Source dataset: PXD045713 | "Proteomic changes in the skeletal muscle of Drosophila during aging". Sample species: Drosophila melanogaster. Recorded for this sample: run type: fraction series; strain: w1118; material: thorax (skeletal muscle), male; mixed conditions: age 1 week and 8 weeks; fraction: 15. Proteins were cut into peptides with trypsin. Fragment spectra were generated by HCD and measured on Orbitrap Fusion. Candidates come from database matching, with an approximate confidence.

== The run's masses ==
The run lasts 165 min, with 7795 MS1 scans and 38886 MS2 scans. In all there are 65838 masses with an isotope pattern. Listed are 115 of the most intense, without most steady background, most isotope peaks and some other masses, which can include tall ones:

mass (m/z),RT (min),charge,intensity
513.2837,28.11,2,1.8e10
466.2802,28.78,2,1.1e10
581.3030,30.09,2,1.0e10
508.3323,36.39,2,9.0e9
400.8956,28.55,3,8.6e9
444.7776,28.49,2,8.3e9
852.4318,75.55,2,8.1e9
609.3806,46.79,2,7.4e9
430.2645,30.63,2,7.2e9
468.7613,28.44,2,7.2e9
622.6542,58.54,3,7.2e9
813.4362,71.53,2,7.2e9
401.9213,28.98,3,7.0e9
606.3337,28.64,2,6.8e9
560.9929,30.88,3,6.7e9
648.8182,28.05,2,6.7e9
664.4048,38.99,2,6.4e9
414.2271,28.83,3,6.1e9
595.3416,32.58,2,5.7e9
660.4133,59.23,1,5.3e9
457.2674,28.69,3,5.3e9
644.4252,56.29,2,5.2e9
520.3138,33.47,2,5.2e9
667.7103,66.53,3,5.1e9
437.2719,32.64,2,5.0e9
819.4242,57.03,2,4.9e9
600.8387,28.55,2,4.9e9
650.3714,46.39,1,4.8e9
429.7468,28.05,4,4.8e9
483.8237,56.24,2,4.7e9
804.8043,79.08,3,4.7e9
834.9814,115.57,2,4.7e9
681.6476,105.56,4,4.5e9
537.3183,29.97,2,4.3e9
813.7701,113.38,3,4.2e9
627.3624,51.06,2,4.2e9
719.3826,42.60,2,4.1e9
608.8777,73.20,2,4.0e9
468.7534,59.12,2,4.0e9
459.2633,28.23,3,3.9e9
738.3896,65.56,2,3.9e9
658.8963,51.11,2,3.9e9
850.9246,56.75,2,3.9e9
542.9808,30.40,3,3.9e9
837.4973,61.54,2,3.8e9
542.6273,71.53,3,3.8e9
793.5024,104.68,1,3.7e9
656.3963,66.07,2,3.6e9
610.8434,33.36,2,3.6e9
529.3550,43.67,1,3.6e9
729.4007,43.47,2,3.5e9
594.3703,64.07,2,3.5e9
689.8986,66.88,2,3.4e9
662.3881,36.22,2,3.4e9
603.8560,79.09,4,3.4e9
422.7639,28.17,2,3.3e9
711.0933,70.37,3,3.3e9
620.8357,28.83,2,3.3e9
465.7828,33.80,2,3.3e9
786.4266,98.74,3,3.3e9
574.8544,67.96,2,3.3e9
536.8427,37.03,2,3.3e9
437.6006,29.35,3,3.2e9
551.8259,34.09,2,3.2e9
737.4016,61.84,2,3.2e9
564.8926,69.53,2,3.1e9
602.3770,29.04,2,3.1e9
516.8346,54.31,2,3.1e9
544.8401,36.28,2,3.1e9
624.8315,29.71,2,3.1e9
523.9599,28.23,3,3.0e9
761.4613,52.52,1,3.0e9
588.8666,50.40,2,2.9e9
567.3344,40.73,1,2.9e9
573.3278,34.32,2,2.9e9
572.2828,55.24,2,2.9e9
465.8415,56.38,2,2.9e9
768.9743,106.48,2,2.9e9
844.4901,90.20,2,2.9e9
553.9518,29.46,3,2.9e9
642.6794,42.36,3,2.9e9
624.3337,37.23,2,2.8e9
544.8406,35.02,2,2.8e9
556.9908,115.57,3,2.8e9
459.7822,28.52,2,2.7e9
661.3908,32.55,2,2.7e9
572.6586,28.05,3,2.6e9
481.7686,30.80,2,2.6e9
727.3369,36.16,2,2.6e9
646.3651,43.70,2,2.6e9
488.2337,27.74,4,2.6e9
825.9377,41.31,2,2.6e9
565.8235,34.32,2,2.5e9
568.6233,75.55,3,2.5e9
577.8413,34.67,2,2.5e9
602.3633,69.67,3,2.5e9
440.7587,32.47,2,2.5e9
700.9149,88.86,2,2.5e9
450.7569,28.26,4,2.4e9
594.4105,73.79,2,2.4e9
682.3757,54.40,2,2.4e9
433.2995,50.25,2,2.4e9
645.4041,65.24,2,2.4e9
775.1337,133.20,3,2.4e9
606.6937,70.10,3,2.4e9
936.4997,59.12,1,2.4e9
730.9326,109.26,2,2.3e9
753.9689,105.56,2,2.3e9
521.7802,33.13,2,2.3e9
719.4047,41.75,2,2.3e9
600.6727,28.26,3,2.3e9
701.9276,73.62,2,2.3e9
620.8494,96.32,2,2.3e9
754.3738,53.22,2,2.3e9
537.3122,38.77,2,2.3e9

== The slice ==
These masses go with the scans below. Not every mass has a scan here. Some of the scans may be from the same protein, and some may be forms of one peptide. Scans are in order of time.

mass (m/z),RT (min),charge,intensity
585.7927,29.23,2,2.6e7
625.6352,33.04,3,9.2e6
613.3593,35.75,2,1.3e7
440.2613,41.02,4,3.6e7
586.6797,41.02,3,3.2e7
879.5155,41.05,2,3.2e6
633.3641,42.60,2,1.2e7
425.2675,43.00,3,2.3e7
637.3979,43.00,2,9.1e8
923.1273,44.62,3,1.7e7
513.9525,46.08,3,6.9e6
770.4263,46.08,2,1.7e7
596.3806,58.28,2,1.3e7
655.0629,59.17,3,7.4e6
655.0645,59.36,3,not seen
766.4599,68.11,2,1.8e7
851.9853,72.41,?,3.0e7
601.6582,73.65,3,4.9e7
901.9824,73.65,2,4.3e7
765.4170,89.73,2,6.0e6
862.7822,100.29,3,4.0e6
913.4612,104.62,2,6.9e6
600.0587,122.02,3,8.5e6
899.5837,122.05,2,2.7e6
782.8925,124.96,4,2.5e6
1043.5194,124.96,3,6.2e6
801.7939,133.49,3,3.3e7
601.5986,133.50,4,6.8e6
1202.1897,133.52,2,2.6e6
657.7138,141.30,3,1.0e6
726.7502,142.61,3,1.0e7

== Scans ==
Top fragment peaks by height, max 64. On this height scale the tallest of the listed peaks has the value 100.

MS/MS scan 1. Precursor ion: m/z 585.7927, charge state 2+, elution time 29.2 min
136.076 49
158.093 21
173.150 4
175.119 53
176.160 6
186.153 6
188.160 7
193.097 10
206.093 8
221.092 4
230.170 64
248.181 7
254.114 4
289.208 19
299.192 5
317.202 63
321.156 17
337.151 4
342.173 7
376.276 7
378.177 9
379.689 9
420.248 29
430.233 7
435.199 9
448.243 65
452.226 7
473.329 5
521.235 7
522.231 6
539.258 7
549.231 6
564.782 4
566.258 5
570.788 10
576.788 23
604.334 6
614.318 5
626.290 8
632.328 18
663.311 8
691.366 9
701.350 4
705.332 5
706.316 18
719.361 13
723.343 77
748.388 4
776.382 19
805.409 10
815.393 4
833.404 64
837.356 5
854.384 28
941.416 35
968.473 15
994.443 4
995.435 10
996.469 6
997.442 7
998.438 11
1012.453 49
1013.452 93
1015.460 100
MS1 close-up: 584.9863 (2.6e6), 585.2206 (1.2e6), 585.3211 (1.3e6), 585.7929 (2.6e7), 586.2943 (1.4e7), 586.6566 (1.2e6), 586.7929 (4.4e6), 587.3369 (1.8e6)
Peptide candidates:
  (tmt)-SMPSSGGYR (99%)
Protein: RNA helicase (mahe, Q9W3M7)
Peak assignments:
* 175.119 = y1
* 452.226 = y4
* 539.258 = y5
* 626.290 = y6
* 723.343 = y7
* 854.384 = y8
* 317.202 = b1
* 448.243 = b2
* 632.328 = b4
* 719.361 = b5
* 776.382 = b6
* 833.404 = b7
* 996.469 = b8
* 158.093 = y1-NH3
* 321.156 = y2-NH3
* 378.177 = y3-NH3
* 435.199 = y4-NH3
* 522.231 = y5-NH3
* 705.332 = y7-H2O
* 706.316 = y7-NH3
* 837.356 = y8-NH3
* 430.233 = b2-H2O
* 614.318 = b4-H2O
* 701.350 = b5-H2O
* 815.393 = b7-H2O
* 289.208 = a1
* 420.248 = a2
* 604.334 = a4
* 691.366 = a5
* 748.388 = a6
* 805.409 = a7
* 968.473 = a8
* 576.788 = p-H2O++
* 193.097 = internal-GY-CO
* 221.092 = internal-GY
* 549.231 = internal-PSSGGY
* 136.076 = imm(Y)
* 230.170 = whole tag

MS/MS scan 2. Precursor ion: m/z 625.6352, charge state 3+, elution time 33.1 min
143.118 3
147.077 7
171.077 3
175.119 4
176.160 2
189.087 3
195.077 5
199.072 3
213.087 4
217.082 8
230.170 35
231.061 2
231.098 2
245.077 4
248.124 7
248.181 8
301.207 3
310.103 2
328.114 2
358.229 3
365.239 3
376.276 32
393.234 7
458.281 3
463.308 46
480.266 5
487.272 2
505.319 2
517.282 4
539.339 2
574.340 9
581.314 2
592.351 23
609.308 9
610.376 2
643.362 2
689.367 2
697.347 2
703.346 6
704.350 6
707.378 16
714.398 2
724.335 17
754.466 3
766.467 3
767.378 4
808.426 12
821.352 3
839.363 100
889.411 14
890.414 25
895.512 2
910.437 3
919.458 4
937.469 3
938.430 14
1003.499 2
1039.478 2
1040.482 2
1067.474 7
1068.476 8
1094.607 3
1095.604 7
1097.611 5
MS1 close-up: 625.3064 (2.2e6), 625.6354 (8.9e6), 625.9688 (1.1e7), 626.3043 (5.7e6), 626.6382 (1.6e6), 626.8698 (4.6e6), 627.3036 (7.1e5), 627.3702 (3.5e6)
Peptide candidates:
  (tmt)-YSEDDVETDESK(tmt) (99%)
Protein: lysozyme (Dmel\CG14823, Q9VS11)
Peak assignments:
* 376.276 = y1
* 463.308 = y2
* 592.351 = y3
* 707.378 = y4
* 808.426 = y5
* 937.469 = y6
* 393.234 = b1
* 480.266 = b2
* 609.308 = b3
* 724.335 = b4
* 839.363 = b5
* 938.430 = b6
* 1067.474 = b7
* 574.340 = y3-H2O
* 689.367 = y4-H2O
* 919.458 = y6-H2O
* 821.352 = b5-H2O
* 365.239 = a1
* 581.314 = a3
* 910.437 = a6
* 1039.478 = a7
* 189.087 = internal-SE-CO
* 199.072 = internal-SE-H2O
* 213.087 = internal-ET-H2O
* 217.082 = internal-SE
* 231.061 = internal-DD
* 231.098 = internal-ET
* 245.077 = internal-ED
* 230.170 = whole tag
* 1040.482 = a7 isotope
* 1068.476 = b7 isotope

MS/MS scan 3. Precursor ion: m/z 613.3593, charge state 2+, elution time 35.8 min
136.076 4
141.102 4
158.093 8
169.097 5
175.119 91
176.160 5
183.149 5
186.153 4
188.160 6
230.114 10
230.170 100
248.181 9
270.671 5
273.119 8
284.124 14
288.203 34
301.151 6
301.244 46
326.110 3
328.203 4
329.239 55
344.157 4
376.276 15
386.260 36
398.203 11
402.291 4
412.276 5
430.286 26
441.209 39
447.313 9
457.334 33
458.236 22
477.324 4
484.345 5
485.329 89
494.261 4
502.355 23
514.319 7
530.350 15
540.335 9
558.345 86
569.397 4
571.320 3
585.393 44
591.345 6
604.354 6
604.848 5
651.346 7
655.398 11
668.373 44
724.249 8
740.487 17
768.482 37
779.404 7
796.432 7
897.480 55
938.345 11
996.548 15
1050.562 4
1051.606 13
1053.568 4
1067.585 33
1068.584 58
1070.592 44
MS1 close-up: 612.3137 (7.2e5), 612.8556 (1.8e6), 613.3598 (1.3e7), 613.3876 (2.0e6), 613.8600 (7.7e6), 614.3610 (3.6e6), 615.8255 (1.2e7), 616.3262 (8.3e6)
Peptide candidates:
  (tmt)-VTQPLPADR (99%)
Protein: Neurofibromin 1, isoform B (Nf1, Q9VBJ2)
Peak assignments:
* 175.119 = y1
* 458.236 = y4
* 571.320 = y5
* 668.373 = y6
* 796.432 = y7
* 897.480 = y8
* 329.239 = b1
* 430.286 = b2
* 558.345 = b3
* 655.398 = b4
* 768.482 = b5
* 1051.606 = b8
* 158.093 = y1-NH3
* 273.119 = y2-NH3
* 344.157 = y3-NH3
* 441.209 = y4-NH3
* 651.346 = y6-NH3
* 779.404 = y7-NH3
* 412.276 = b2-H2O
* 540.335 = b3-H2O
* 301.244 = a1
* 402.291 = a2
* 530.350 = a3
* 740.487 = a5
* 604.354 = p-H2O++
* 604.848 = p-NH3++
* 141.102 = internal-PA-CO
* 169.097 = internal-PA
* 230.114 = internal-TQ
* 284.124 = internal-PAD
* 494.261 = internal-PLPAD
* 230.170 = whole tag

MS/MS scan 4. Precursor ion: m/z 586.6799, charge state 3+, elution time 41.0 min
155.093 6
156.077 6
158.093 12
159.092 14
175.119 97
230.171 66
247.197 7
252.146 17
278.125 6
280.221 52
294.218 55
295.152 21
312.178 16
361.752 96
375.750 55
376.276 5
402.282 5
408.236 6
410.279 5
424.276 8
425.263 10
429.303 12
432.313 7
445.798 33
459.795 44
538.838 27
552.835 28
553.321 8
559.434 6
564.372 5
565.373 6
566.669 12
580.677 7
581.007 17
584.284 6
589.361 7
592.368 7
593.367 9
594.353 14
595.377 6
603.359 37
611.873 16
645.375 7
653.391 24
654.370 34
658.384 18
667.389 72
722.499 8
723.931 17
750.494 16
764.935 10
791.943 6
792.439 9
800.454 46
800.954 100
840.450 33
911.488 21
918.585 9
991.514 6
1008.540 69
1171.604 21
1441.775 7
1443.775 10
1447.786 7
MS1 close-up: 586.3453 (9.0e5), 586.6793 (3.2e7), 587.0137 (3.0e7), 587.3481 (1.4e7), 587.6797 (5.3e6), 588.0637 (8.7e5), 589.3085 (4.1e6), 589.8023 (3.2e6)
Peptide candidates:
  (tmt)-K(tmt)YPAWTQIHR (99%)
Protein: Gelsolin (Gel, Q07171)
Peak assignments:
* 175.119 = y1
* 312.178 = y2
* 425.263 = y3
* 553.321 = y4
* 654.370 = y5
* 840.450 = y6
* 911.488 = y7
* 1008.540 = y8
* 1171.604 = y9
* 294.218 = b1++
* 750.494 = b2
* 375.750 = b2++
* 424.276 = b3++
* 918.585 = b4
* 459.795 = b4++
* 552.835 = b5++
* 603.359 = b6++
* 667.389 = b7++
* 723.931 = b8++
* 158.093 = y1-NH3
* 295.152 = y2-NH3
* 408.236 = y3-NH3
* 991.514 = y8-NH3
* 594.353 = b6-H2O++
* 658.384 = b7-H2O++
* 559.434 = a1
* 722.499 = a2
* 580.677 = p-H2O+++
* 581.007 = p-NH3+++
* 584.284 = internal-PAWTQ
* 159.092 = imm(W)
* 230.171 = whole tag

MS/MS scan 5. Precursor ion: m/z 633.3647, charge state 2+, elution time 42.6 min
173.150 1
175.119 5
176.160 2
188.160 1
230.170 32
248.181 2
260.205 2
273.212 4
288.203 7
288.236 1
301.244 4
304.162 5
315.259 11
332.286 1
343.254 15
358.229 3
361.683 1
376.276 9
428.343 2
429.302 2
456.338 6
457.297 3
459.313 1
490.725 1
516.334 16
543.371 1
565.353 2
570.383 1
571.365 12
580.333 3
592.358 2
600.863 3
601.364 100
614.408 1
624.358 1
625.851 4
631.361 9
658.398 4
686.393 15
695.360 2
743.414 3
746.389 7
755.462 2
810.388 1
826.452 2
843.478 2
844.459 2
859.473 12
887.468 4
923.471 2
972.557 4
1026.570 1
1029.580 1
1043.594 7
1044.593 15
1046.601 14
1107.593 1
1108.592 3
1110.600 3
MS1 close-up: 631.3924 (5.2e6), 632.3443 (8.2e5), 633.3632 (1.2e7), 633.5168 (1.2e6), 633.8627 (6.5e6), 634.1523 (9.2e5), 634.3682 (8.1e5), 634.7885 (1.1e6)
Peptide candidates:
  (tmt)-IIDDGM(ox)K(tmt) (99%)
Protein: Receptor expression-enhancing protein (CG8331-RA, C0PPK4)
Peak assignments:
* 376.276 = y1
* 580.333 = y3
* 695.360 = y4
* 810.388 = y5
* 923.471 = y6
* 343.254 = b1
* 456.338 = b2
* 571.365 = b3
* 686.393 = b4
* 743.414 = b5
* 459.313 = y2-CH4SO
* 516.334 = y3-CH4SO
* 631.361 = y4-CH4SO
* 746.389 = y5-CH4SO
* 859.473 = y6-CH4SO
* 826.452 = b6-CH4SO
* 315.259 = a1
* 428.343 = a2
* 543.371 = a3
* 658.398 = a4
* 601.364 = p-CH4SO++
* 624.358 = p-H2O++
* 230.170 = whole tag

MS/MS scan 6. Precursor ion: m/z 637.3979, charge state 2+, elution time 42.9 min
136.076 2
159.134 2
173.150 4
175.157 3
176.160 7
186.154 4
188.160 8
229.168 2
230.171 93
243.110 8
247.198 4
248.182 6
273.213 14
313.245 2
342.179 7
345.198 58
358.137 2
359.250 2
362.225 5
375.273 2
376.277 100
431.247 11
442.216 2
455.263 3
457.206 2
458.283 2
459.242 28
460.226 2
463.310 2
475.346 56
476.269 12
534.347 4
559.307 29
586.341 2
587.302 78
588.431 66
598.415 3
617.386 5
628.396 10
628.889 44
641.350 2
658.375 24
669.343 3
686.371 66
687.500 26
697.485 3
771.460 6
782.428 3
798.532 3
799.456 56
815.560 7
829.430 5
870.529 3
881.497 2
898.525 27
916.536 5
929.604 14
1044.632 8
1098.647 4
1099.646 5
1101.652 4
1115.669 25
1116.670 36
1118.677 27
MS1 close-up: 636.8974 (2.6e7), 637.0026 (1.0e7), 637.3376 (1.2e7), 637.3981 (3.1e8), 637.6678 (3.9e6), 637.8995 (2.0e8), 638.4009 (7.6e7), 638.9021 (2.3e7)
Peptide candidates:
  (tmt)-DNQVLVK(tmt) (99%)
Protein: Enoyl-[acyl-carrier-protein] reductase, mitochondrial (Mecr, Q9V6U9)
Peak assignments:
* 376.277 = y1
* 475.346 = y2
* 588.431 = y3
* 687.500 = y4
* 815.560 = y5
* 929.604 = y6
* 345.198 = b1
* 459.242 = b2
* 587.302 = b3
* 686.371 = b4
* 799.456 = b5
* 898.525 = b6
* 359.250 = y1-NH3
* 798.532 = y5-NH3
* 442.216 = b2-NH3
* 669.343 = b4-NH3
* 782.428 = b5-NH3
* 881.497 = b6-NH3
* 431.247 = a2
* 559.307 = a3
* 658.375 = a4
* 771.460 = a5
* 870.529 = a6
* 628.396 = p-H2O++
* 628.889 = p-NH3++
* 243.110 = internal-NQ
* 342.179 = internal-NQV
* 455.263 = internal-NQVL
* 230.171 = whole tag

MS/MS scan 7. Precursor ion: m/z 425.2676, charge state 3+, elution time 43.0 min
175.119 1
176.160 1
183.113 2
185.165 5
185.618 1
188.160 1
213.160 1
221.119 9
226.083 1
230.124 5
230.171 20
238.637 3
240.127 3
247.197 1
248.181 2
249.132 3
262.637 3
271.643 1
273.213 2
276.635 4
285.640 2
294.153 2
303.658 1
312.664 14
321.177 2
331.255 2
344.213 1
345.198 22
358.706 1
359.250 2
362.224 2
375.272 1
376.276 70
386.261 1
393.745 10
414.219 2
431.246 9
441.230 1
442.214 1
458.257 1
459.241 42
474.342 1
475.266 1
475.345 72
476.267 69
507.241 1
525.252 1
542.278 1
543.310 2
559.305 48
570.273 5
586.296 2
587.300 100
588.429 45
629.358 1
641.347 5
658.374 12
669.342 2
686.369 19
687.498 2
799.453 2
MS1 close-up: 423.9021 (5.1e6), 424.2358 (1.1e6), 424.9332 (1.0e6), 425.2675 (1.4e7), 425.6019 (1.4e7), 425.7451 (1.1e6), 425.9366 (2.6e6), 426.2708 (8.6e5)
The same neutral mass as scan 6, at another charge and at about the same time. Recurring here: that scan's b2, b3, b4, b5, y1, y2, y3 and y4.
Peptide candidates:
  (tmt)-DNQVLVK(tmt) (99%)
Protein: Enoyl-[acyl-carrier-protein] reductase, mitochondrial (Mecr, Q9V6U9)
Peak assignments:
* 376.276 = y1
* 475.345 = y2
* 588.429 = y3
* 687.498 = y4
* 345.198 = b1
* 459.241 = b2
* 587.300 = b3
* 686.369 = b4
* 799.453 = b5
* 359.250 = y1-NH3
* 441.230 = b2-H2O
* 442.214 = b2-NH3
* 570.273 = b3-NH3
* 669.342 = b4-NH3
* 431.246 = a2
* 559.305 = a3
* 658.374 = a4
* 185.165 = internal-VL-CO
* 213.160 = internal-VL
* 230.171 = whole tag

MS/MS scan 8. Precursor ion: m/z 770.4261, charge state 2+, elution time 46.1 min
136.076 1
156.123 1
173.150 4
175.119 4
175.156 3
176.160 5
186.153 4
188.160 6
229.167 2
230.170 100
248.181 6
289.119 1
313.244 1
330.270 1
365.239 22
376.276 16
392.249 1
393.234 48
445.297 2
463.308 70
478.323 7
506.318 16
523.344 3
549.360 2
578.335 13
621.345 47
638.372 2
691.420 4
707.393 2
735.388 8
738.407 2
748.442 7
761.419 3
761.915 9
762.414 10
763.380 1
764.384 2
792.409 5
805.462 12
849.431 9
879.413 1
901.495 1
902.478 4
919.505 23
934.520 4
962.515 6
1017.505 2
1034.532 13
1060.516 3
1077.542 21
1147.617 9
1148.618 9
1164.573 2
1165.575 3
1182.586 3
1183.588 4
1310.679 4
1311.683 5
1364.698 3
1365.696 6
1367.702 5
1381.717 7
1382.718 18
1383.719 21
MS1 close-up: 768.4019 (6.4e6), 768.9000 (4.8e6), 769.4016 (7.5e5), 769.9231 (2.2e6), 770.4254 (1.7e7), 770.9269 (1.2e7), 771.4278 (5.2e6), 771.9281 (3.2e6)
Peptide candidates:
  (tmt)-YIDNGGLDSK(tmt) (99%)
Protein: Kinesin-like protein unc-104 (unc-104, A1ZAJ2)
Peak assignments:
* 376.276 = y1
* 463.308 = y2
* 578.335 = y3
* 691.420 = y4
* 748.442 = y5
* 805.462 = y6
* 919.505 = y7
* 1034.532 = y8
* 1147.617 = y9
* 393.234 = b1
* 506.318 = b2
* 621.345 = b3
* 735.388 = b4
* 792.409 = b5
* 849.431 = b6
* 962.515 = b7
* 1077.542 = b8
* 1164.573 = b9
* 445.297 = y2-H2O
* 901.495 = y7-H2O
* 902.478 = y7-NH3
* 1017.505 = y8-NH3
* 1060.516 = b8-NH3
* 365.239 = a1
* 478.323 = a2
* 707.393 = a4
* 934.520 = a7
* 761.419 = p-H2O++
* 761.915 = p-NH3++
* 136.076 = imm(Y)
* 230.170 = whole tag
* 762.414 = p-NH3++ isotope
* 1148.618 = y9 isotope
* 1165.575 = b9 isotope

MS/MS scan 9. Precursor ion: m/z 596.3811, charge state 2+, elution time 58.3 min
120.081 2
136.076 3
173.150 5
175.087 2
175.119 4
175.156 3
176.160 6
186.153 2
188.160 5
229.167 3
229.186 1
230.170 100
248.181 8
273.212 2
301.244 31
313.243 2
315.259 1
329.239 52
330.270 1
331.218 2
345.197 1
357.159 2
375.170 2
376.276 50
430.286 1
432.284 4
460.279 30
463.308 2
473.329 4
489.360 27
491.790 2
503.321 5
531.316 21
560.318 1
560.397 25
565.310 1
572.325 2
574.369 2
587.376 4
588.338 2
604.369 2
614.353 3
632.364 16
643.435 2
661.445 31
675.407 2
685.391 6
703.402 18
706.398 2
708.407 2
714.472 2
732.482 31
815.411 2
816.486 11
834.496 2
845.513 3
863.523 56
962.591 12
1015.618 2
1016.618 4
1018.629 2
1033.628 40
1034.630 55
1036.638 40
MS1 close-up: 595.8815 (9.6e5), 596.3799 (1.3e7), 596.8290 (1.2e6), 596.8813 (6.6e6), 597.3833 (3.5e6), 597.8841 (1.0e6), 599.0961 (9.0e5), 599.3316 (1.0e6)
Peptide candidates:
  (tmt)-VMATALK(tmt) (99%)
Protein: ATP synthase subunit O, mitochondrial (ATPsynO, Q24439)
Peak assignments:
* 376.276 = y1
* 489.360 = y2
* 560.397 = y3
* 661.445 = y4
* 732.482 = y5
* 863.523 = y6
* 329.239 = b1
* 460.279 = b2
* 531.316 = b3
* 632.364 = b4
* 703.402 = b5
* 816.486 = b6
* 643.435 = y4-H2O
* 714.472 = y5-H2O
* 845.513 = y6-H2O
* 614.353 = b4-H2O
* 685.391 = b5-H2O
* 301.244 = a1
* 432.284 = a2
* 503.321 = a3
* 604.369 = a4
* 675.407 = a5
* 587.376 = p-H2O++
* 375.170 = internal-MATA
* 230.170 = whole tag

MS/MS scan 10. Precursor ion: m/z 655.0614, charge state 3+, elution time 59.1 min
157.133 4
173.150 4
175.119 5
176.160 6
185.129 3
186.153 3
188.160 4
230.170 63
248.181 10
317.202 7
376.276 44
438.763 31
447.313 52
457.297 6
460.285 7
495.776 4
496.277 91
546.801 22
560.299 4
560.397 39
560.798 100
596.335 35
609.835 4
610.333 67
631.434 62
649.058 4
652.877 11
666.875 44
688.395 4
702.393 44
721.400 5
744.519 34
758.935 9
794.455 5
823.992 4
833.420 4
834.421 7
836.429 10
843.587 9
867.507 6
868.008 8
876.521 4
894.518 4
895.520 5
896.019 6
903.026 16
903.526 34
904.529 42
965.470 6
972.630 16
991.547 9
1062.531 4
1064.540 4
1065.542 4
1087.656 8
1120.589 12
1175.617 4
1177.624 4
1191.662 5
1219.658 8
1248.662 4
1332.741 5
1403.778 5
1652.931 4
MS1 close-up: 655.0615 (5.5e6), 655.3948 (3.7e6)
Peptide candidates:
  (tmt)-SSK(tmt)DDEVIALAK(tmt) (99%)
Protein: Transcription elongation factor S-II (TfIIS, P20232)
Peak assignments:
* 376.276 = y1
* 447.313 = y2
* 560.397 = y3
* 631.434 = y4
* 744.519 = y5
* 843.587 = y6
* 972.630 = y7
* 1087.656 = y8
* 823.992 = y11++
* 317.202 = b1
* 876.521 = b4
* 438.763 = b4++
* 991.547 = b5
* 496.277 = b5++
* 1120.589 = b6
* 560.798 = b6++
* 1219.658 = b7
* 610.333 = b7++
* 1332.741 = b8
* 666.875 = b8++
* 1403.778 = b9
* 702.393 = b9++
* 758.935 = b10++
* 794.455 = b11++
* 1191.662 = a7
* 649.058 = p-H2O+++
* 157.133 = internal-IA-CO
* 185.129 = internal-IA
* 230.170 = whole tag

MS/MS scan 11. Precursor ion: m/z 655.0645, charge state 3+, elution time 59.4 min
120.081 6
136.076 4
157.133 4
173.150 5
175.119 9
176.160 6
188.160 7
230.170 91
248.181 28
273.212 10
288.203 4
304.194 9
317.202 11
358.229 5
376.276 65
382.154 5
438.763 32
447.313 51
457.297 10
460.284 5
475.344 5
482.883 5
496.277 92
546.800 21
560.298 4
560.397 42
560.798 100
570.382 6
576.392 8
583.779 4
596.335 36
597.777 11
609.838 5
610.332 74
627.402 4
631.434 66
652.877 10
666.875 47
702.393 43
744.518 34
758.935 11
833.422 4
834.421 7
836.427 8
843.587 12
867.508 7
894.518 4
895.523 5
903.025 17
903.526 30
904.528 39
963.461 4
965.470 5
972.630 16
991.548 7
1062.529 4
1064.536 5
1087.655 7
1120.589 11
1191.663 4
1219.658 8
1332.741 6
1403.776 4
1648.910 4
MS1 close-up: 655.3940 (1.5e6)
Same precursor as scan 10 and at about the same time. The peaks in common include scan 10's y1, y2, y3, y4, y5, y6, y7 and y8.
Peptide candidates:
  (tmt)-SSK(tmt)DDEVIALAK(tmt) (99%)
Protein: Transcription elongation factor S-II (TfIIS, P20232)
Peak assignments:
* 376.276 = y1
* 447.313 = y2
* 560.397 = y3
* 631.434 = y4
* 744.518 = y5
* 843.587 = y6
* 972.630 = y7
* 1087.655 = y8
* 317.202 = b1
* 438.763 = b4++
* 991.548 = b5
* 496.277 = b5++
* 1120.589 = b6
* 560.798 = b6++
* 1219.658 = b7
* 610.332 = b7++
* 1332.741 = b8
* 666.875 = b8++
* 1403.776 = b9
* 702.393 = b9++
* 758.935 = b10++
* 1191.663 = a7
* 230.170 = whole tag

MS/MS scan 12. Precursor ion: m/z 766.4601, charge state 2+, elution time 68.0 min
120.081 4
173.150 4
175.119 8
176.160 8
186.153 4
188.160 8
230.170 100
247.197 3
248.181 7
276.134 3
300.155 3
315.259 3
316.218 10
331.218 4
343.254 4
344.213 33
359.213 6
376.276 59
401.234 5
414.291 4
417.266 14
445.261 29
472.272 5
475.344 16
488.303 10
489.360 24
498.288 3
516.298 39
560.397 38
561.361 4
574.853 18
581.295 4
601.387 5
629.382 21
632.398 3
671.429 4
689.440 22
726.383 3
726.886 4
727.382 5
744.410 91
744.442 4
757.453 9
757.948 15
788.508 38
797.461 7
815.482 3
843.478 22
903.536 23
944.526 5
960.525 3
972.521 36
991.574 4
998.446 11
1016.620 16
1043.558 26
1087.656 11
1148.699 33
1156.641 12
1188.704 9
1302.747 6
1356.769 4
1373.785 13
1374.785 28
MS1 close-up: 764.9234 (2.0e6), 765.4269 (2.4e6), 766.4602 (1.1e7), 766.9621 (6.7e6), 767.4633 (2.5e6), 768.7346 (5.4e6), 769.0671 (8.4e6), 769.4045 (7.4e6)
Peptide candidates:
  (tmt)-NTALDVEALK(tmt) (99%)
Protein: LP02760p (Syx8, Q6NP24)
Peak assignments:
* 376.276 = y1
* 489.360 = y2
* 560.397 = y3
* 689.440 = y4
* 788.508 = y5
* 903.536 = y6
* 1016.620 = y7
* 1087.656 = y8
* 1188.704 = y9
* 344.213 = b1
* 445.261 = b2
* 516.298 = b3
* 629.382 = b4
* 744.410 = b5
* 843.478 = b6
* 972.521 = b7
* 1043.558 = b8
* 1156.641 = b9
* 671.429 = y4-H2O
* 498.288 = b3-H2O
* 727.382 = b5-NH3
* 316.218 = a1
* 417.266 = a2
* 488.303 = a3
* 601.387 = a4
* 815.482 = a6
* 944.526 = a7
* 757.453 = p-H2O++
* 757.948 = p-NH3++
* 300.155 = internal-ALD
* 230.170 = whole tag

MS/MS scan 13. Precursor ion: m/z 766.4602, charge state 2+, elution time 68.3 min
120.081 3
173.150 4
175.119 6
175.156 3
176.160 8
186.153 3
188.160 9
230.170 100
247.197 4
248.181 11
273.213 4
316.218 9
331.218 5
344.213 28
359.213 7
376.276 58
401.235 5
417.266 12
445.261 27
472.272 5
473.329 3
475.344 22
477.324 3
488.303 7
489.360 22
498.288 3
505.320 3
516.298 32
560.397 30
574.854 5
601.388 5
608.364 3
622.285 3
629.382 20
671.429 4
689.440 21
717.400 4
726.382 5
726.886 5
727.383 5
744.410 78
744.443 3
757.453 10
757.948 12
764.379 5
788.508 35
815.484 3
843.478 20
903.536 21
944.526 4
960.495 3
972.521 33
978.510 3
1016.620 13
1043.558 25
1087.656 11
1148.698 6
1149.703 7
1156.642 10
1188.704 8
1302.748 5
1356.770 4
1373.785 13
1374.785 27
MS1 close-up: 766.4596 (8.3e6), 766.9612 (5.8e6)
The same precursor as scan 12 and at about the same time. Recurring here: scan 12's y2, y3, y4, y5, y6, y7, y8 and y9.
Peptide candidates:
  (tmt)-NTALDVEALK(tmt) (99%)
Protein: LP02760p (Syx8, Q6NP24)
Peak assignments:
* 376.276 = y1
* 489.360 = y2
* 560.397 = y3
* 689.440 = y4
* 788.508 = y5
* 903.536 = y6
* 1016.620 = y7
* 1087.656 = y8
* 1188.704 = y9
* 344.213 = b1
* 445.261 = b2
* 516.298 = b3
* 629.382 = b4
* 744.410 = b5
* 843.478 = b6
* 972.521 = b7
* 1043.558 = b8
* 1156.642 = b9
* 671.429 = y4-H2O
* 498.288 = b3-H2O
* 727.383 = b5-NH3
* 316.218 = a1
* 417.266 = a2
* 488.303 = a3
* 601.388 = a4
* 815.484 = a6
* 944.526 = a7
* 757.453 = p-H2O++
* 757.948 = p-NH3++
* 230.170 = whole tag

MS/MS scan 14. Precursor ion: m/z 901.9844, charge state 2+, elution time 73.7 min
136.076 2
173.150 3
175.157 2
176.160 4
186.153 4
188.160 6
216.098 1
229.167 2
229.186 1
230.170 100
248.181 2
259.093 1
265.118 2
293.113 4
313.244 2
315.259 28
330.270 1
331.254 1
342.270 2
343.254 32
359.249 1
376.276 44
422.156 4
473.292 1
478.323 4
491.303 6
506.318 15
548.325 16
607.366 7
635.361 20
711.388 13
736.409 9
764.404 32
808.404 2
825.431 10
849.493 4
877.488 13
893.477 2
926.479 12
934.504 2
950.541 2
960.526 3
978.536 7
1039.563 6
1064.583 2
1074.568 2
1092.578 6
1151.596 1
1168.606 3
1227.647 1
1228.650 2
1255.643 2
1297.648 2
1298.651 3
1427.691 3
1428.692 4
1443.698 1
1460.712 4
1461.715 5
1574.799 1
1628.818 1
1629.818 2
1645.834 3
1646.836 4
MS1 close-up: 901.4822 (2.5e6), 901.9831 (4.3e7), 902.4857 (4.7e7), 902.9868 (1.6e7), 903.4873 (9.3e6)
Peptide candidates:
  (tmt)-IYEELTNYGDK(tmt) (99%)
Protein: MIP03207p (CT39356, Q9VG88)
Peak assignments:
* 376.276 = y1
* 491.303 = y2
* 548.325 = y3
* 711.388 = y4
* 825.431 = y5
* 926.479 = y6
* 1039.563 = y7
* 1168.606 = y8
* 1297.648 = y9
* 1460.712 = y10
* 343.254 = b1
* 506.318 = b2
* 635.361 = b3
* 764.404 = b4
* 877.488 = b5
* 978.536 = b6
* 1092.578 = b7
* 1255.643 = b8
* 1427.691 = b10
* 359.249 = y1-NH3
* 473.292 = y2-H2O
* 808.404 = y5-NH3
* 1443.698 = y10-NH3
* 960.526 = b6-H2O
* 1074.568 = b7-H2O
* 315.259 = a1
* 478.323 = a2
* 607.366 = a3
* 736.409 = a4
* 849.493 = a5
* 950.541 = a6
* 1064.583 = a7
* 1227.647 = a8
* 893.477 = p-NH3++
* 216.098 = internal-TN
* 259.093 = internal-EE
* 265.118 = internal-YE-CO
* 293.113 = internal-YE
* 422.156 = internal-YEE
* 136.076 = imm(Y)
* 230.170 = whole tag
* 1228.650 = a8 isotope
* 1298.651 = y9 isotope
* 1428.692 = b10 isotope
* 1461.715 = y10 isotope

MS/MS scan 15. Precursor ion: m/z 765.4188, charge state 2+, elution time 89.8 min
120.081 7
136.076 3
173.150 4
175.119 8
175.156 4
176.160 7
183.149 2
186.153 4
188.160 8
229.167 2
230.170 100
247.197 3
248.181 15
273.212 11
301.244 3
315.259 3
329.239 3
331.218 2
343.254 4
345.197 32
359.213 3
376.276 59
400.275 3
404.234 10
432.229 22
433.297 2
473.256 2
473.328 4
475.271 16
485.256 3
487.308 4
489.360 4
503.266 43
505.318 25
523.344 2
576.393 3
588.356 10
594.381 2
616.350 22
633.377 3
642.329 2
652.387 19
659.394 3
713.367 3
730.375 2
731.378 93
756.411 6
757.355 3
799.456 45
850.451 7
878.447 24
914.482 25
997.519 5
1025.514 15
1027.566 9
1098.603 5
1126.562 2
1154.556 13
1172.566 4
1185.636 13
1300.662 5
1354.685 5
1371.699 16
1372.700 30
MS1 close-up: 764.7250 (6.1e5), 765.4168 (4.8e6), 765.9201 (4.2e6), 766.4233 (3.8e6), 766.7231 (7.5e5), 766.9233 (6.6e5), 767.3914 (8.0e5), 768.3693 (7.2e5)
Peptide candidates:
  (tmt)-DSAIDFFEK(tmt) (99%)
Protein: Rabaptin-5-associated exchange factor for Rab5 (Rabex-5, Q9W0H9)
Peak assignments:
* 376.276 = y1
* 505.318 = y2
* 652.387 = y3
* 799.456 = y4
* 914.482 = y5
* 1027.566 = y6
* 1098.603 = y7
* 1185.636 = y8
* 345.197 = b1
* 432.229 = b2
* 503.266 = b3
* 616.350 = b4
* 731.378 = b5
* 878.447 = b6
* 1025.514 = b7
* 1154.556 = b8
* 487.308 = y2-H2O
* 485.256 = b3-H2O
* 713.367 = b5-H2O
* 404.234 = a2
* 475.271 = a3
* 588.356 = a4
* 850.451 = a6
* 997.519 = a7
* 1126.562 = a8
* 756.411 = p-H2O++
* 120.081 = imm(F)
* 230.170 = whole tag

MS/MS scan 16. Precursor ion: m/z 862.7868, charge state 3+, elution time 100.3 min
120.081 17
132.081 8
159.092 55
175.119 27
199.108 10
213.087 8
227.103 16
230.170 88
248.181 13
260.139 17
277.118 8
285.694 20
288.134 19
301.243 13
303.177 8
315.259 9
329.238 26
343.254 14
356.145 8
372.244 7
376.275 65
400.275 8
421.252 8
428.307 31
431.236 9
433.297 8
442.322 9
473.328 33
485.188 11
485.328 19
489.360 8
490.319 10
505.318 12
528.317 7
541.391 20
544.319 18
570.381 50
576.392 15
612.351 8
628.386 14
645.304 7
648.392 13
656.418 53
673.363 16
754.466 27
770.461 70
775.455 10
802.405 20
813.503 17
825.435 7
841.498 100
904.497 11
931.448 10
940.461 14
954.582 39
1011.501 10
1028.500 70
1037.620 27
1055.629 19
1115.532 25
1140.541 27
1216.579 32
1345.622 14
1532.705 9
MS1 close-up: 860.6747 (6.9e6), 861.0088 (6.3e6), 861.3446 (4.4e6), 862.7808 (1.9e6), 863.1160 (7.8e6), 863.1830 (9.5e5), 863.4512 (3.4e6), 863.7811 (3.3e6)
Peptide candidates:
  (tmt)-VVLDNAITWETSPEEELQQR (90%)
Protein: LP02760p (Syx8, Q6NP24)
Peak assignments:
* 175.119 = y1
* 303.177 = y2
* 431.236 = y3
* 544.319 = y4
* 673.363 = y5
* 802.405 = y6
* 931.448 = y7
* 1028.500 = y8
* 1115.532 = y9
* 1216.579 = y10
* 1345.622 = y11
* 329.238 = b1
* 428.307 = b2
* 541.391 = b3
* 656.418 = b4
* 770.461 = b5
* 841.498 = b6
* 954.582 = b7
* 1055.629 = b8
* 1037.620 = b8-H2O
* 301.243 = a1
* 813.503 = a6
* 199.108 = internal-PE-CO
* 227.103 = internal-PE
* 260.139 = internal-TW-CO
* 288.134 = internal-TW
* 356.145 = internal-PEE
* 485.188 = internal-PEEE
* 159.092 = imm(W)
* 230.170 = whole tag

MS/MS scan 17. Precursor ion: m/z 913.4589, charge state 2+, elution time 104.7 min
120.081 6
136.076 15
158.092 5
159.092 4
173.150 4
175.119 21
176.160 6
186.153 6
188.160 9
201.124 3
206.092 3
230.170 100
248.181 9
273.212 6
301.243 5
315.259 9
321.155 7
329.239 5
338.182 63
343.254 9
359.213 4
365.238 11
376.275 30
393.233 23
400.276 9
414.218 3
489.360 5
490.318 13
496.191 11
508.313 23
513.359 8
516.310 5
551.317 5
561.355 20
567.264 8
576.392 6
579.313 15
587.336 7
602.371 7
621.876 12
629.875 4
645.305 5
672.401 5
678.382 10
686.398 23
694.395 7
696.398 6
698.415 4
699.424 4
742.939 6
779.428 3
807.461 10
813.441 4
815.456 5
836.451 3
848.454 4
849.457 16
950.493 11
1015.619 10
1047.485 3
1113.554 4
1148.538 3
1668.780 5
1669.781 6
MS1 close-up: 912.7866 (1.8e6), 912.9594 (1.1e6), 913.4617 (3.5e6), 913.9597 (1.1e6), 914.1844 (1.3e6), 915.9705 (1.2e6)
Peptide candidates:
  (tmt)-YWVTGNYIFDYR (99%)
Protein: Crossveinless d (cv-d, Q9VF24)
Peak assignments:
* 175.119 = y1
* 338.182 = y2
* 1047.485 = y8
* 1148.538 = y9
* 393.233 = b1
* 579.313 = b2
* 678.382 = b3
* 779.428 = b4
* 836.451 = b5
* 950.493 = b6
* 1113.554 = b7
* 158.092 = y1-NH3
* 321.155 = y2-NH3
* 365.238 = a1
* 551.317 = a2
* 120.081 = imm(F)
* 136.076 = imm(Y)
* 159.092 = imm(W)
* 230.170 = whole tag

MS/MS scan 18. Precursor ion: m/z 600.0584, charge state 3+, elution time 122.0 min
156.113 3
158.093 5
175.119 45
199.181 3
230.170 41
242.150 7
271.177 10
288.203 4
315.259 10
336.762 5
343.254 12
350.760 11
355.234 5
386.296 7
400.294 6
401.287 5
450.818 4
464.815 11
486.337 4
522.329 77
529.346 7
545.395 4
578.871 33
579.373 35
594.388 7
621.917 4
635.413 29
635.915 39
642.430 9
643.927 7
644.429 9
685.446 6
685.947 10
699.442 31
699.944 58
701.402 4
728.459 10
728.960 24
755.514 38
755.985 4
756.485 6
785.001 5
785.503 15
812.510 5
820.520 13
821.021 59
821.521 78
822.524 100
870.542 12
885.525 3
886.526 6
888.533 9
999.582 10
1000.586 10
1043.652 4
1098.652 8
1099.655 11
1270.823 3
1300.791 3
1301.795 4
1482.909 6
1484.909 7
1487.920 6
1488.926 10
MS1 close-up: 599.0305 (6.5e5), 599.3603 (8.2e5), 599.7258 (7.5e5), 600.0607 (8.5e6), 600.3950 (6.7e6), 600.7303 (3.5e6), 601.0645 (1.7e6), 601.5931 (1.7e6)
Peptide candidates:
  (tmt)-IK(tmt)VEDILQIIR (99%)
Protein: RNA helicase (mahe, Q9W3M7)
Peak assignments:
* 175.119 = y1
* 288.203 = y2
* 401.287 = y3
* 529.346 = y4
* 642.430 = y5
* 755.514 = y6
* 870.542 = y7
* 999.582 = y8
* 1098.652 = y9
* 728.459 = y10++
* 343.254 = b1
* 350.760 = b2++
* 400.294 = b3++
* 464.815 = b4++
* 1043.652 = b5
* 522.329 = b5++
* 578.871 = b6++
* 635.413 = b7++
* 699.442 = b8++
* 755.985 = b9++
* 158.093 = y1-NH3
* 271.177 = y2-NH3
* 315.259 = a1
* 355.234 = internal-ILQ
* 701.402 = internal-K(tmt)VED
* 230.170 = whole tag
* 579.373 = b6++ isotope
* 635.915 = b7++ isotope
* 756.485 = b9++ isotope
* 1000.586 = y8 isotope
* 1099.655 = y9 isotope

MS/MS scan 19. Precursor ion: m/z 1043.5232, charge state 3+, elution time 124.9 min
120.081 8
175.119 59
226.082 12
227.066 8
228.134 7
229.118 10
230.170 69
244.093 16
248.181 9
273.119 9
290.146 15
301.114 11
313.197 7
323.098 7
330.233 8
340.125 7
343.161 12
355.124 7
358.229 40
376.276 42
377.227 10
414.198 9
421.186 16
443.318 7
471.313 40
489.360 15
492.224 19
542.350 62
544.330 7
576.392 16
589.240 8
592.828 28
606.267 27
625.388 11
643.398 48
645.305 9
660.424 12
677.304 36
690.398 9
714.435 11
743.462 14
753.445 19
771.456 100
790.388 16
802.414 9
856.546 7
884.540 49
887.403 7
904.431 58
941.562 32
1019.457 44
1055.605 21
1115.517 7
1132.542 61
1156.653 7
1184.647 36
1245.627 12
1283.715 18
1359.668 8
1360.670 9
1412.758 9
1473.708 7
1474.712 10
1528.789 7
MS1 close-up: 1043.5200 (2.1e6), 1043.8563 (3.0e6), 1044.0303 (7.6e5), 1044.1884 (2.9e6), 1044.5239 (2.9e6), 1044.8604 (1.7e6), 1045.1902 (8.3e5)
Peptide candidates:
  (tmt)-QLATQLGNEVEDQNNILDNLANAMDR (99%)
Protein: LP02760p (Syx8, Q6NP24)
Peak assignments:
* 175.119 = y1
* 290.146 = y2
* 421.186 = y3
* 492.224 = y4
* 606.267 = y5
* 677.304 = y6
* 790.388 = y7
* 904.431 = y8
* 1019.457 = y9
* 1132.542 = y10
* 1245.627 = y11
* 1359.668 = y12
* 1473.708 = y13
* 358.229 = b1
* 471.313 = b2
* 542.350 = b3
* 643.398 = b4
* 771.456 = b5
* 884.540 = b6
* 941.562 = b7
* 1055.605 = b8
* 1184.647 = b9
* 1283.715 = b10
* 1412.758 = b11
* 273.119 = y2-NH3
* 589.240 = y5-NH3
* 887.403 = y8-NH3
* 1115.517 = y10-NH3
* 625.388 = b4-H2O
* 753.445 = b5-H2O
* 330.233 = a1
* 443.318 = a2
* 743.462 = a5
* 856.546 = a6
* 1156.653 = a9
* 226.082 = internal-NE-H2O
* 228.134 = internal-NI
* 229.118 = internal-EV
* 244.093 = internal-NE
* 301.114 = internal-GNE
* 343.161 = internal-NEV
* 414.198 = internal-LGNE
* 230.170 = whole tag
* 1360.670 = y12 isotope
* 1474.712 = y13 isotope

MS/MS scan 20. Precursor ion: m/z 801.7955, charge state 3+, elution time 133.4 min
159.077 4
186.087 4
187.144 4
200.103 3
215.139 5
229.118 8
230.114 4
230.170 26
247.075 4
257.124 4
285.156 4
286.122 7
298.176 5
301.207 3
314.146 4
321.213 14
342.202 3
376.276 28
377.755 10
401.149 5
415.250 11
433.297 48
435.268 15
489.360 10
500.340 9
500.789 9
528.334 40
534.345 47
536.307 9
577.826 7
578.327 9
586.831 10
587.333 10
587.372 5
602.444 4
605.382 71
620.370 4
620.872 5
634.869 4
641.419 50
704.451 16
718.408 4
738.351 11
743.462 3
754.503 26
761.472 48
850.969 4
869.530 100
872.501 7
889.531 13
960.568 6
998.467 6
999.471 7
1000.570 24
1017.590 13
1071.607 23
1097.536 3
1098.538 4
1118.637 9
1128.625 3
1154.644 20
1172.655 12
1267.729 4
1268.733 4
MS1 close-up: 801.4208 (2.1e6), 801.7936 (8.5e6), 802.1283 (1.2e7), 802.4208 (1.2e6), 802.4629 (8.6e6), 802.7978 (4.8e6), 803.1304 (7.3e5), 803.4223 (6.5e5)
Peptide candidates:
  (tmt)-ANIILDMATLTGAQGVATGK(tmt) (99%)
Protein: Granny smith, isoform F (grsm, A0A0C4FEI8)
Peak assignments:
* 376.276 = y1
* 433.297 = y2
* 534.345 = y3
* 605.382 = y4
* 704.451 = y5
* 761.472 = y6
* 889.531 = y7
* 960.568 = y8
* 1017.590 = y9
* 1118.637 = y10
* 301.207 = b1
* 415.250 = b2
* 528.334 = b3
* 641.419 = b4
* 754.503 = b5
* 869.530 = b6
* 1000.570 = b7
* 1071.607 = b8
* 1172.655 = b9
* 587.372 = y4-H2O
* 743.462 = y6-H2O
* 872.501 = y7-NH3
* 500.789 = y9-NH3++
* 1154.644 = b9-H2O
* 1267.729 = b10-H2O
* 500.340 = a3
* 159.077 = internal-TG
* 186.087 = internal-QG
* 187.144 = internal-TL-CO
* 200.103 = internal-AQ
* 215.139 = internal-TL
* 229.118 = internal-LD
* 230.114 = internal-TGA
* 247.075 = internal-DM
* 257.124 = internal-GAQ
* 285.156 = internal-QGV
* 314.146 = internal-GAQG
* 342.202 = internal-ILD
* 230.170 = whole tag
* 1268.733 = b10-H2O isotope

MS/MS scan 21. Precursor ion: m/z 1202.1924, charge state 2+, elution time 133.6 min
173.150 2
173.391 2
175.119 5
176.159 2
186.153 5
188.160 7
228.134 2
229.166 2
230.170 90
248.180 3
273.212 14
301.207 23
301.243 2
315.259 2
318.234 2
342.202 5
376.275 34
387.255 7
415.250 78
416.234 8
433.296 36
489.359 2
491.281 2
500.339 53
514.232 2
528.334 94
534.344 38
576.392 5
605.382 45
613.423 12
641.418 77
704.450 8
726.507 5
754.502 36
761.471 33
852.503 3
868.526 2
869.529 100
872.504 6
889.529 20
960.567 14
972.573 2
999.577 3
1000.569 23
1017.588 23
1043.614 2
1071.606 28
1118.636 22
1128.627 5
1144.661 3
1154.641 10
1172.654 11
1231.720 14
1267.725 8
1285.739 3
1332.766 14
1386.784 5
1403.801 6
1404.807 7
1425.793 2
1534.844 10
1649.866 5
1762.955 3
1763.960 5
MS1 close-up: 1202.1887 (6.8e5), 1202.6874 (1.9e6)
Same neutral mass as scan 20, at another charge and at about the same time. Shared peaks include scan 20's y3, y4, y5, y6, y7, y8, y9 and y10.
Peptide candidates:
  (tmt)-ANIILDMATLTGAQGVATGK(tmt) (99%)
Protein: Granny smith, isoform F (grsm, A0A0C4FEI8)
Peak assignments:
* 376.275 = y1
* 433.296 = y2
* 534.344 = y3
* 605.382 = y4
* 704.450 = y5
* 761.471 = y6
* 889.529 = y7
* 960.567 = y8
* 1017.588 = y9
* 1118.636 = y10
* 1231.720 = y11
* 1332.766 = y12
* 1403.801 = y13
* 1534.844 = y14
* 1649.866 = y15
* 1762.955 = y16
* 301.207 = b1
* 415.250 = b2
* 528.334 = b3
* 641.418 = b4
* 754.502 = b5
* 869.529 = b6
* 1000.569 = b7
* 1071.606 = b8
* 1172.654 = b9
* 1285.739 = b10
* 1386.784 = b11
* 872.504 = y7-NH3
* 999.577 = y9-H2O
* 852.503 = b6-NH3
* 1154.641 = b9-H2O
* 1267.725 = b10-H2O
* 1425.793 = b12-H2O
* 273.212 = a1
* 387.255 = a2
* 500.339 = a3
* 613.423 = a4
* 726.507 = a5
* 972.573 = a7
* 1043.614 = a8
* 1144.661 = a9
* 228.134 = internal-NI
* 342.202 = internal-ILD
* 230.170 = whole tag
* 1404.807 = y13 isotope
* 1763.960 = y16 isotope

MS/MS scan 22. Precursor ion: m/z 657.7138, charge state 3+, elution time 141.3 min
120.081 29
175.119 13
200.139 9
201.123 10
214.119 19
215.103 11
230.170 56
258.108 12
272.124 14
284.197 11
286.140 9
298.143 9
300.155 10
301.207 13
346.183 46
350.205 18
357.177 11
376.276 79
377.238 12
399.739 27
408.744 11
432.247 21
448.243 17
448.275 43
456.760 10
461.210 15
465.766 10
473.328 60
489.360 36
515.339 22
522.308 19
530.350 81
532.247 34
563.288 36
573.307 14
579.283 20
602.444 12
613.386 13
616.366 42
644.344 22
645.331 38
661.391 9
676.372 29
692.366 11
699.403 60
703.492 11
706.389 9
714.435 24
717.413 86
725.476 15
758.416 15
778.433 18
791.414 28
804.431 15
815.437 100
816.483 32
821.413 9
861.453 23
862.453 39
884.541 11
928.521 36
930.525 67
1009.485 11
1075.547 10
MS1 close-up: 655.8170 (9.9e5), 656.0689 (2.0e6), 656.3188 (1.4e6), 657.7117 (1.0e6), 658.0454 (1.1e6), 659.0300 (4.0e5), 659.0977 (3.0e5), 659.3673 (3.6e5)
Peptide candidates:
  (tmt)-FAPATVNLLGLLADNGR (99%)
Protein: ATP synthase subunit O, mitochondrial (ATPsynO, Q24439)
Peak assignments:
* 175.119 = y1
* 346.183 = y3
* 461.210 = y4
* 532.247 = y5
* 645.331 = y6
* 758.416 = y7
* 815.437 = y8
* 928.521 = y9
* 377.238 = b1
* 448.275 = b2
* 616.366 = b4
* 717.413 = b5
* 816.483 = b6
* 930.525 = b7
* 699.403 = b5-H2O
* 201.123 = internal-TV
* 214.119 = internal-VN
* 284.197 = internal-LLG
* 300.155 = internal-LAD
* 120.081 = imm(F)
* 230.170 = whole tag

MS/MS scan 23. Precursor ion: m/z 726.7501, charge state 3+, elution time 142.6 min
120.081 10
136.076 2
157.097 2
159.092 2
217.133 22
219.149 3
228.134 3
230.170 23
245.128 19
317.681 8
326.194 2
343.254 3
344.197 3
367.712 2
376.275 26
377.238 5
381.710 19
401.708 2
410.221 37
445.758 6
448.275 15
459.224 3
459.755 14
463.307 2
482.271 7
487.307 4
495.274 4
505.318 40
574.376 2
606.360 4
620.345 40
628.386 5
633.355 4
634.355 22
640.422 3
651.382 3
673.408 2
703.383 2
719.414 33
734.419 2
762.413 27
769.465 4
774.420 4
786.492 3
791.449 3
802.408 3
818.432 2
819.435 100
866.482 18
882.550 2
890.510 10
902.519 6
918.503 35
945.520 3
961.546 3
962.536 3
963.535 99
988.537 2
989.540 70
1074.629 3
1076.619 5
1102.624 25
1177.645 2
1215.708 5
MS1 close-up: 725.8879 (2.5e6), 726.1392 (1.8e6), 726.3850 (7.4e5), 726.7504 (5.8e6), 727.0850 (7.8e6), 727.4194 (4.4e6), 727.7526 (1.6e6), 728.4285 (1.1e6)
Peptide candidates:
  (tmt)-FAWQGVALLPFVDEK(tmt) (99%)
Protein: 5'-3' exoribonuclease 2 homolog (Rat1, Q9VM71)
Peak assignments:
* 376.275 = y1
* 505.318 = y2
* 620.345 = y3
* 719.414 = y4
* 866.482 = y5
* 963.535 = y6
* 482.271 = y6++
* 1076.619 = y7
* 377.238 = b1
* 448.275 = b2
* 634.355 = b3
* 762.413 = b4
* 819.435 = b5
* 918.503 = b6
* 989.540 = b7
* 1102.624 = b8
* 1215.708 = b9
* 487.307 = y2-H2O
* 945.520 = y6-H2O
* 802.408 = b5-NH3
* 606.360 = a3
* 734.419 = a4
* 890.510 = a6
* 961.546 = a7
* 1074.629 = a8
* 157.097 = internal-GV
* 217.133 = internal-PF-CO
* 228.134 = internal-GVA
* 245.128 = internal-PF
* 344.197 = internal-PFV
* 459.224 = internal-PFVD
* 120.081 = imm(F)
* 159.092 = imm(W)
* 230.170 = whole tag

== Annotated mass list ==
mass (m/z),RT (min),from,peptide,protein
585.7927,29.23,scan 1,(tmt)-SMPSSGGYR,mahe
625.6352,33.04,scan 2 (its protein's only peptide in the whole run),(tmt)-YSEDDVETDESK(tmt),lysozyme (Q9VS11) (rests on one peptide)
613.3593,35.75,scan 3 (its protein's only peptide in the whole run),(tmt)-VTQPLPADR,Nf1 (rests on one peptide)
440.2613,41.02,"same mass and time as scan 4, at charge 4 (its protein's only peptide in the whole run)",(tmt)-K(tmt)YPAWTQIHR,Gel (rests on one peptide)
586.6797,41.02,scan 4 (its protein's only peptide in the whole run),(tmt)-K(tmt)YPAWTQIHR,Gel (rests on one peptide)
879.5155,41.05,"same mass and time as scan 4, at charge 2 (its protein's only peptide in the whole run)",(tmt)-K(tmt)YPAWTQIHR,Gel (rests on one peptide)
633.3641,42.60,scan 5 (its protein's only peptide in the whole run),(tmt)-IIDDGM(ox)K(tmt),Receptor expression-enhancing protein (C0PPK4) (rests on one peptide)
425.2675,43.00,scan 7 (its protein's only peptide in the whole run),(tmt)-DNQVLVK(tmt),Mecr (rests on one peptide)
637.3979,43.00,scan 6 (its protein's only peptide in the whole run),(tmt)-DNQVLVK(tmt),Mecr (rests on one peptide)
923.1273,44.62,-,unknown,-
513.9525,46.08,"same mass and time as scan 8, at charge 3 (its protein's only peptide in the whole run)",(tmt)-YIDNGGLDSK(tmt),unc-104 (rests on one peptide)
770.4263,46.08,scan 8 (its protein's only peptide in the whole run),(tmt)-YIDNGGLDSK(tmt),unc-104 (rests on one peptide)
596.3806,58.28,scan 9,(tmt)-VMATALK(tmt),ATPsynO
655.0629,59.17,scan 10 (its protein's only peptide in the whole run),(tmt)-SSK(tmt)DDEVIALAK(tmt),TfIIS (rests on one peptide)
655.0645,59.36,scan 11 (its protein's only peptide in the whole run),(tmt)-SSK(tmt)DDEVIALAK(tmt),TfIIS (rests on one peptide)
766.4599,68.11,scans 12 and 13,(tmt)-NTALDVEALK(tmt),Syx8
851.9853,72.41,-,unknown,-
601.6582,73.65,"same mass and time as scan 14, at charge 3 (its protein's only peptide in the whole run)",(tmt)-IYEELTNYGDK(tmt),MIP03207p (Q9VG88) (rests on one peptide)
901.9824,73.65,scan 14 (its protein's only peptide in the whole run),(tmt)-IYEELTNYGDK(tmt),MIP03207p (Q9VG88) (rests on one peptide)
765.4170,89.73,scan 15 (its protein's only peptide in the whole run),(tmt)-DSAIDFFEK(tmt),Rabex-5 (rests on one peptide)
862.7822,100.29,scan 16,(tmt)-VVLDNAITWETSPEEELQQR,Syx8
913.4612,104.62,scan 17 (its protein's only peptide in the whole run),(tmt)-YWVTGNYIFDYR,cv-d (rests on one peptide)
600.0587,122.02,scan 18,(tmt)-IK(tmt)VEDILQIIR,mahe
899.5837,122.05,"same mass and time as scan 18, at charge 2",(tmt)-IK(tmt)VEDILQIIR,mahe
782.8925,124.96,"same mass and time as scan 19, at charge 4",(tmt)-QLATQLGNEVEDQNNILDNLANAMDR,Syx8
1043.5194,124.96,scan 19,(tmt)-QLATQLGNEVEDQNNILDNLANAMDR,Syx8
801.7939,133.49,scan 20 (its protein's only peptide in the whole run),(tmt)-ANIILDMATLTGAQGVATGK(tmt),grsm (rests on one peptide)
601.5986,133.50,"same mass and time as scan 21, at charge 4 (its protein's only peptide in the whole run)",(tmt)-ANIILDMATLTGAQGVATGK(tmt),grsm (rests on one peptide)
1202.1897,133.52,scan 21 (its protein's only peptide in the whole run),(tmt)-ANIILDMATLTGAQGVATGK(tmt),grsm (rests on one peptide)
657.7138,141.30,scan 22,(tmt)-FAPATVNLLGLLADNGR,ATPsynO
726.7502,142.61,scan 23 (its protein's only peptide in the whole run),(tmt)-FAWQGVALLPFVDEK(tmt),Rat1 (rests on one peptide)

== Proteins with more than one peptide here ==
- Scans 1 and 18: 2 peptides of RNA helicase (mahe, Q9W3M7). These scans cover residues 502-512 and 627-635 of its 945 residues.
- Scans 9 and 22: 2 peptides of ATP synthase subunit O, mitochondrial (ATPsynO, Q24439). These scans cover residues 83-89 and 97-113 of its 209 residues.
- Scans 12, 13, 16 and 19: 3 peptides of LP02760p (Syx8, Q6NP24). These scans cover residues 81-100, 149-158 and 184-209 of its 250 residues.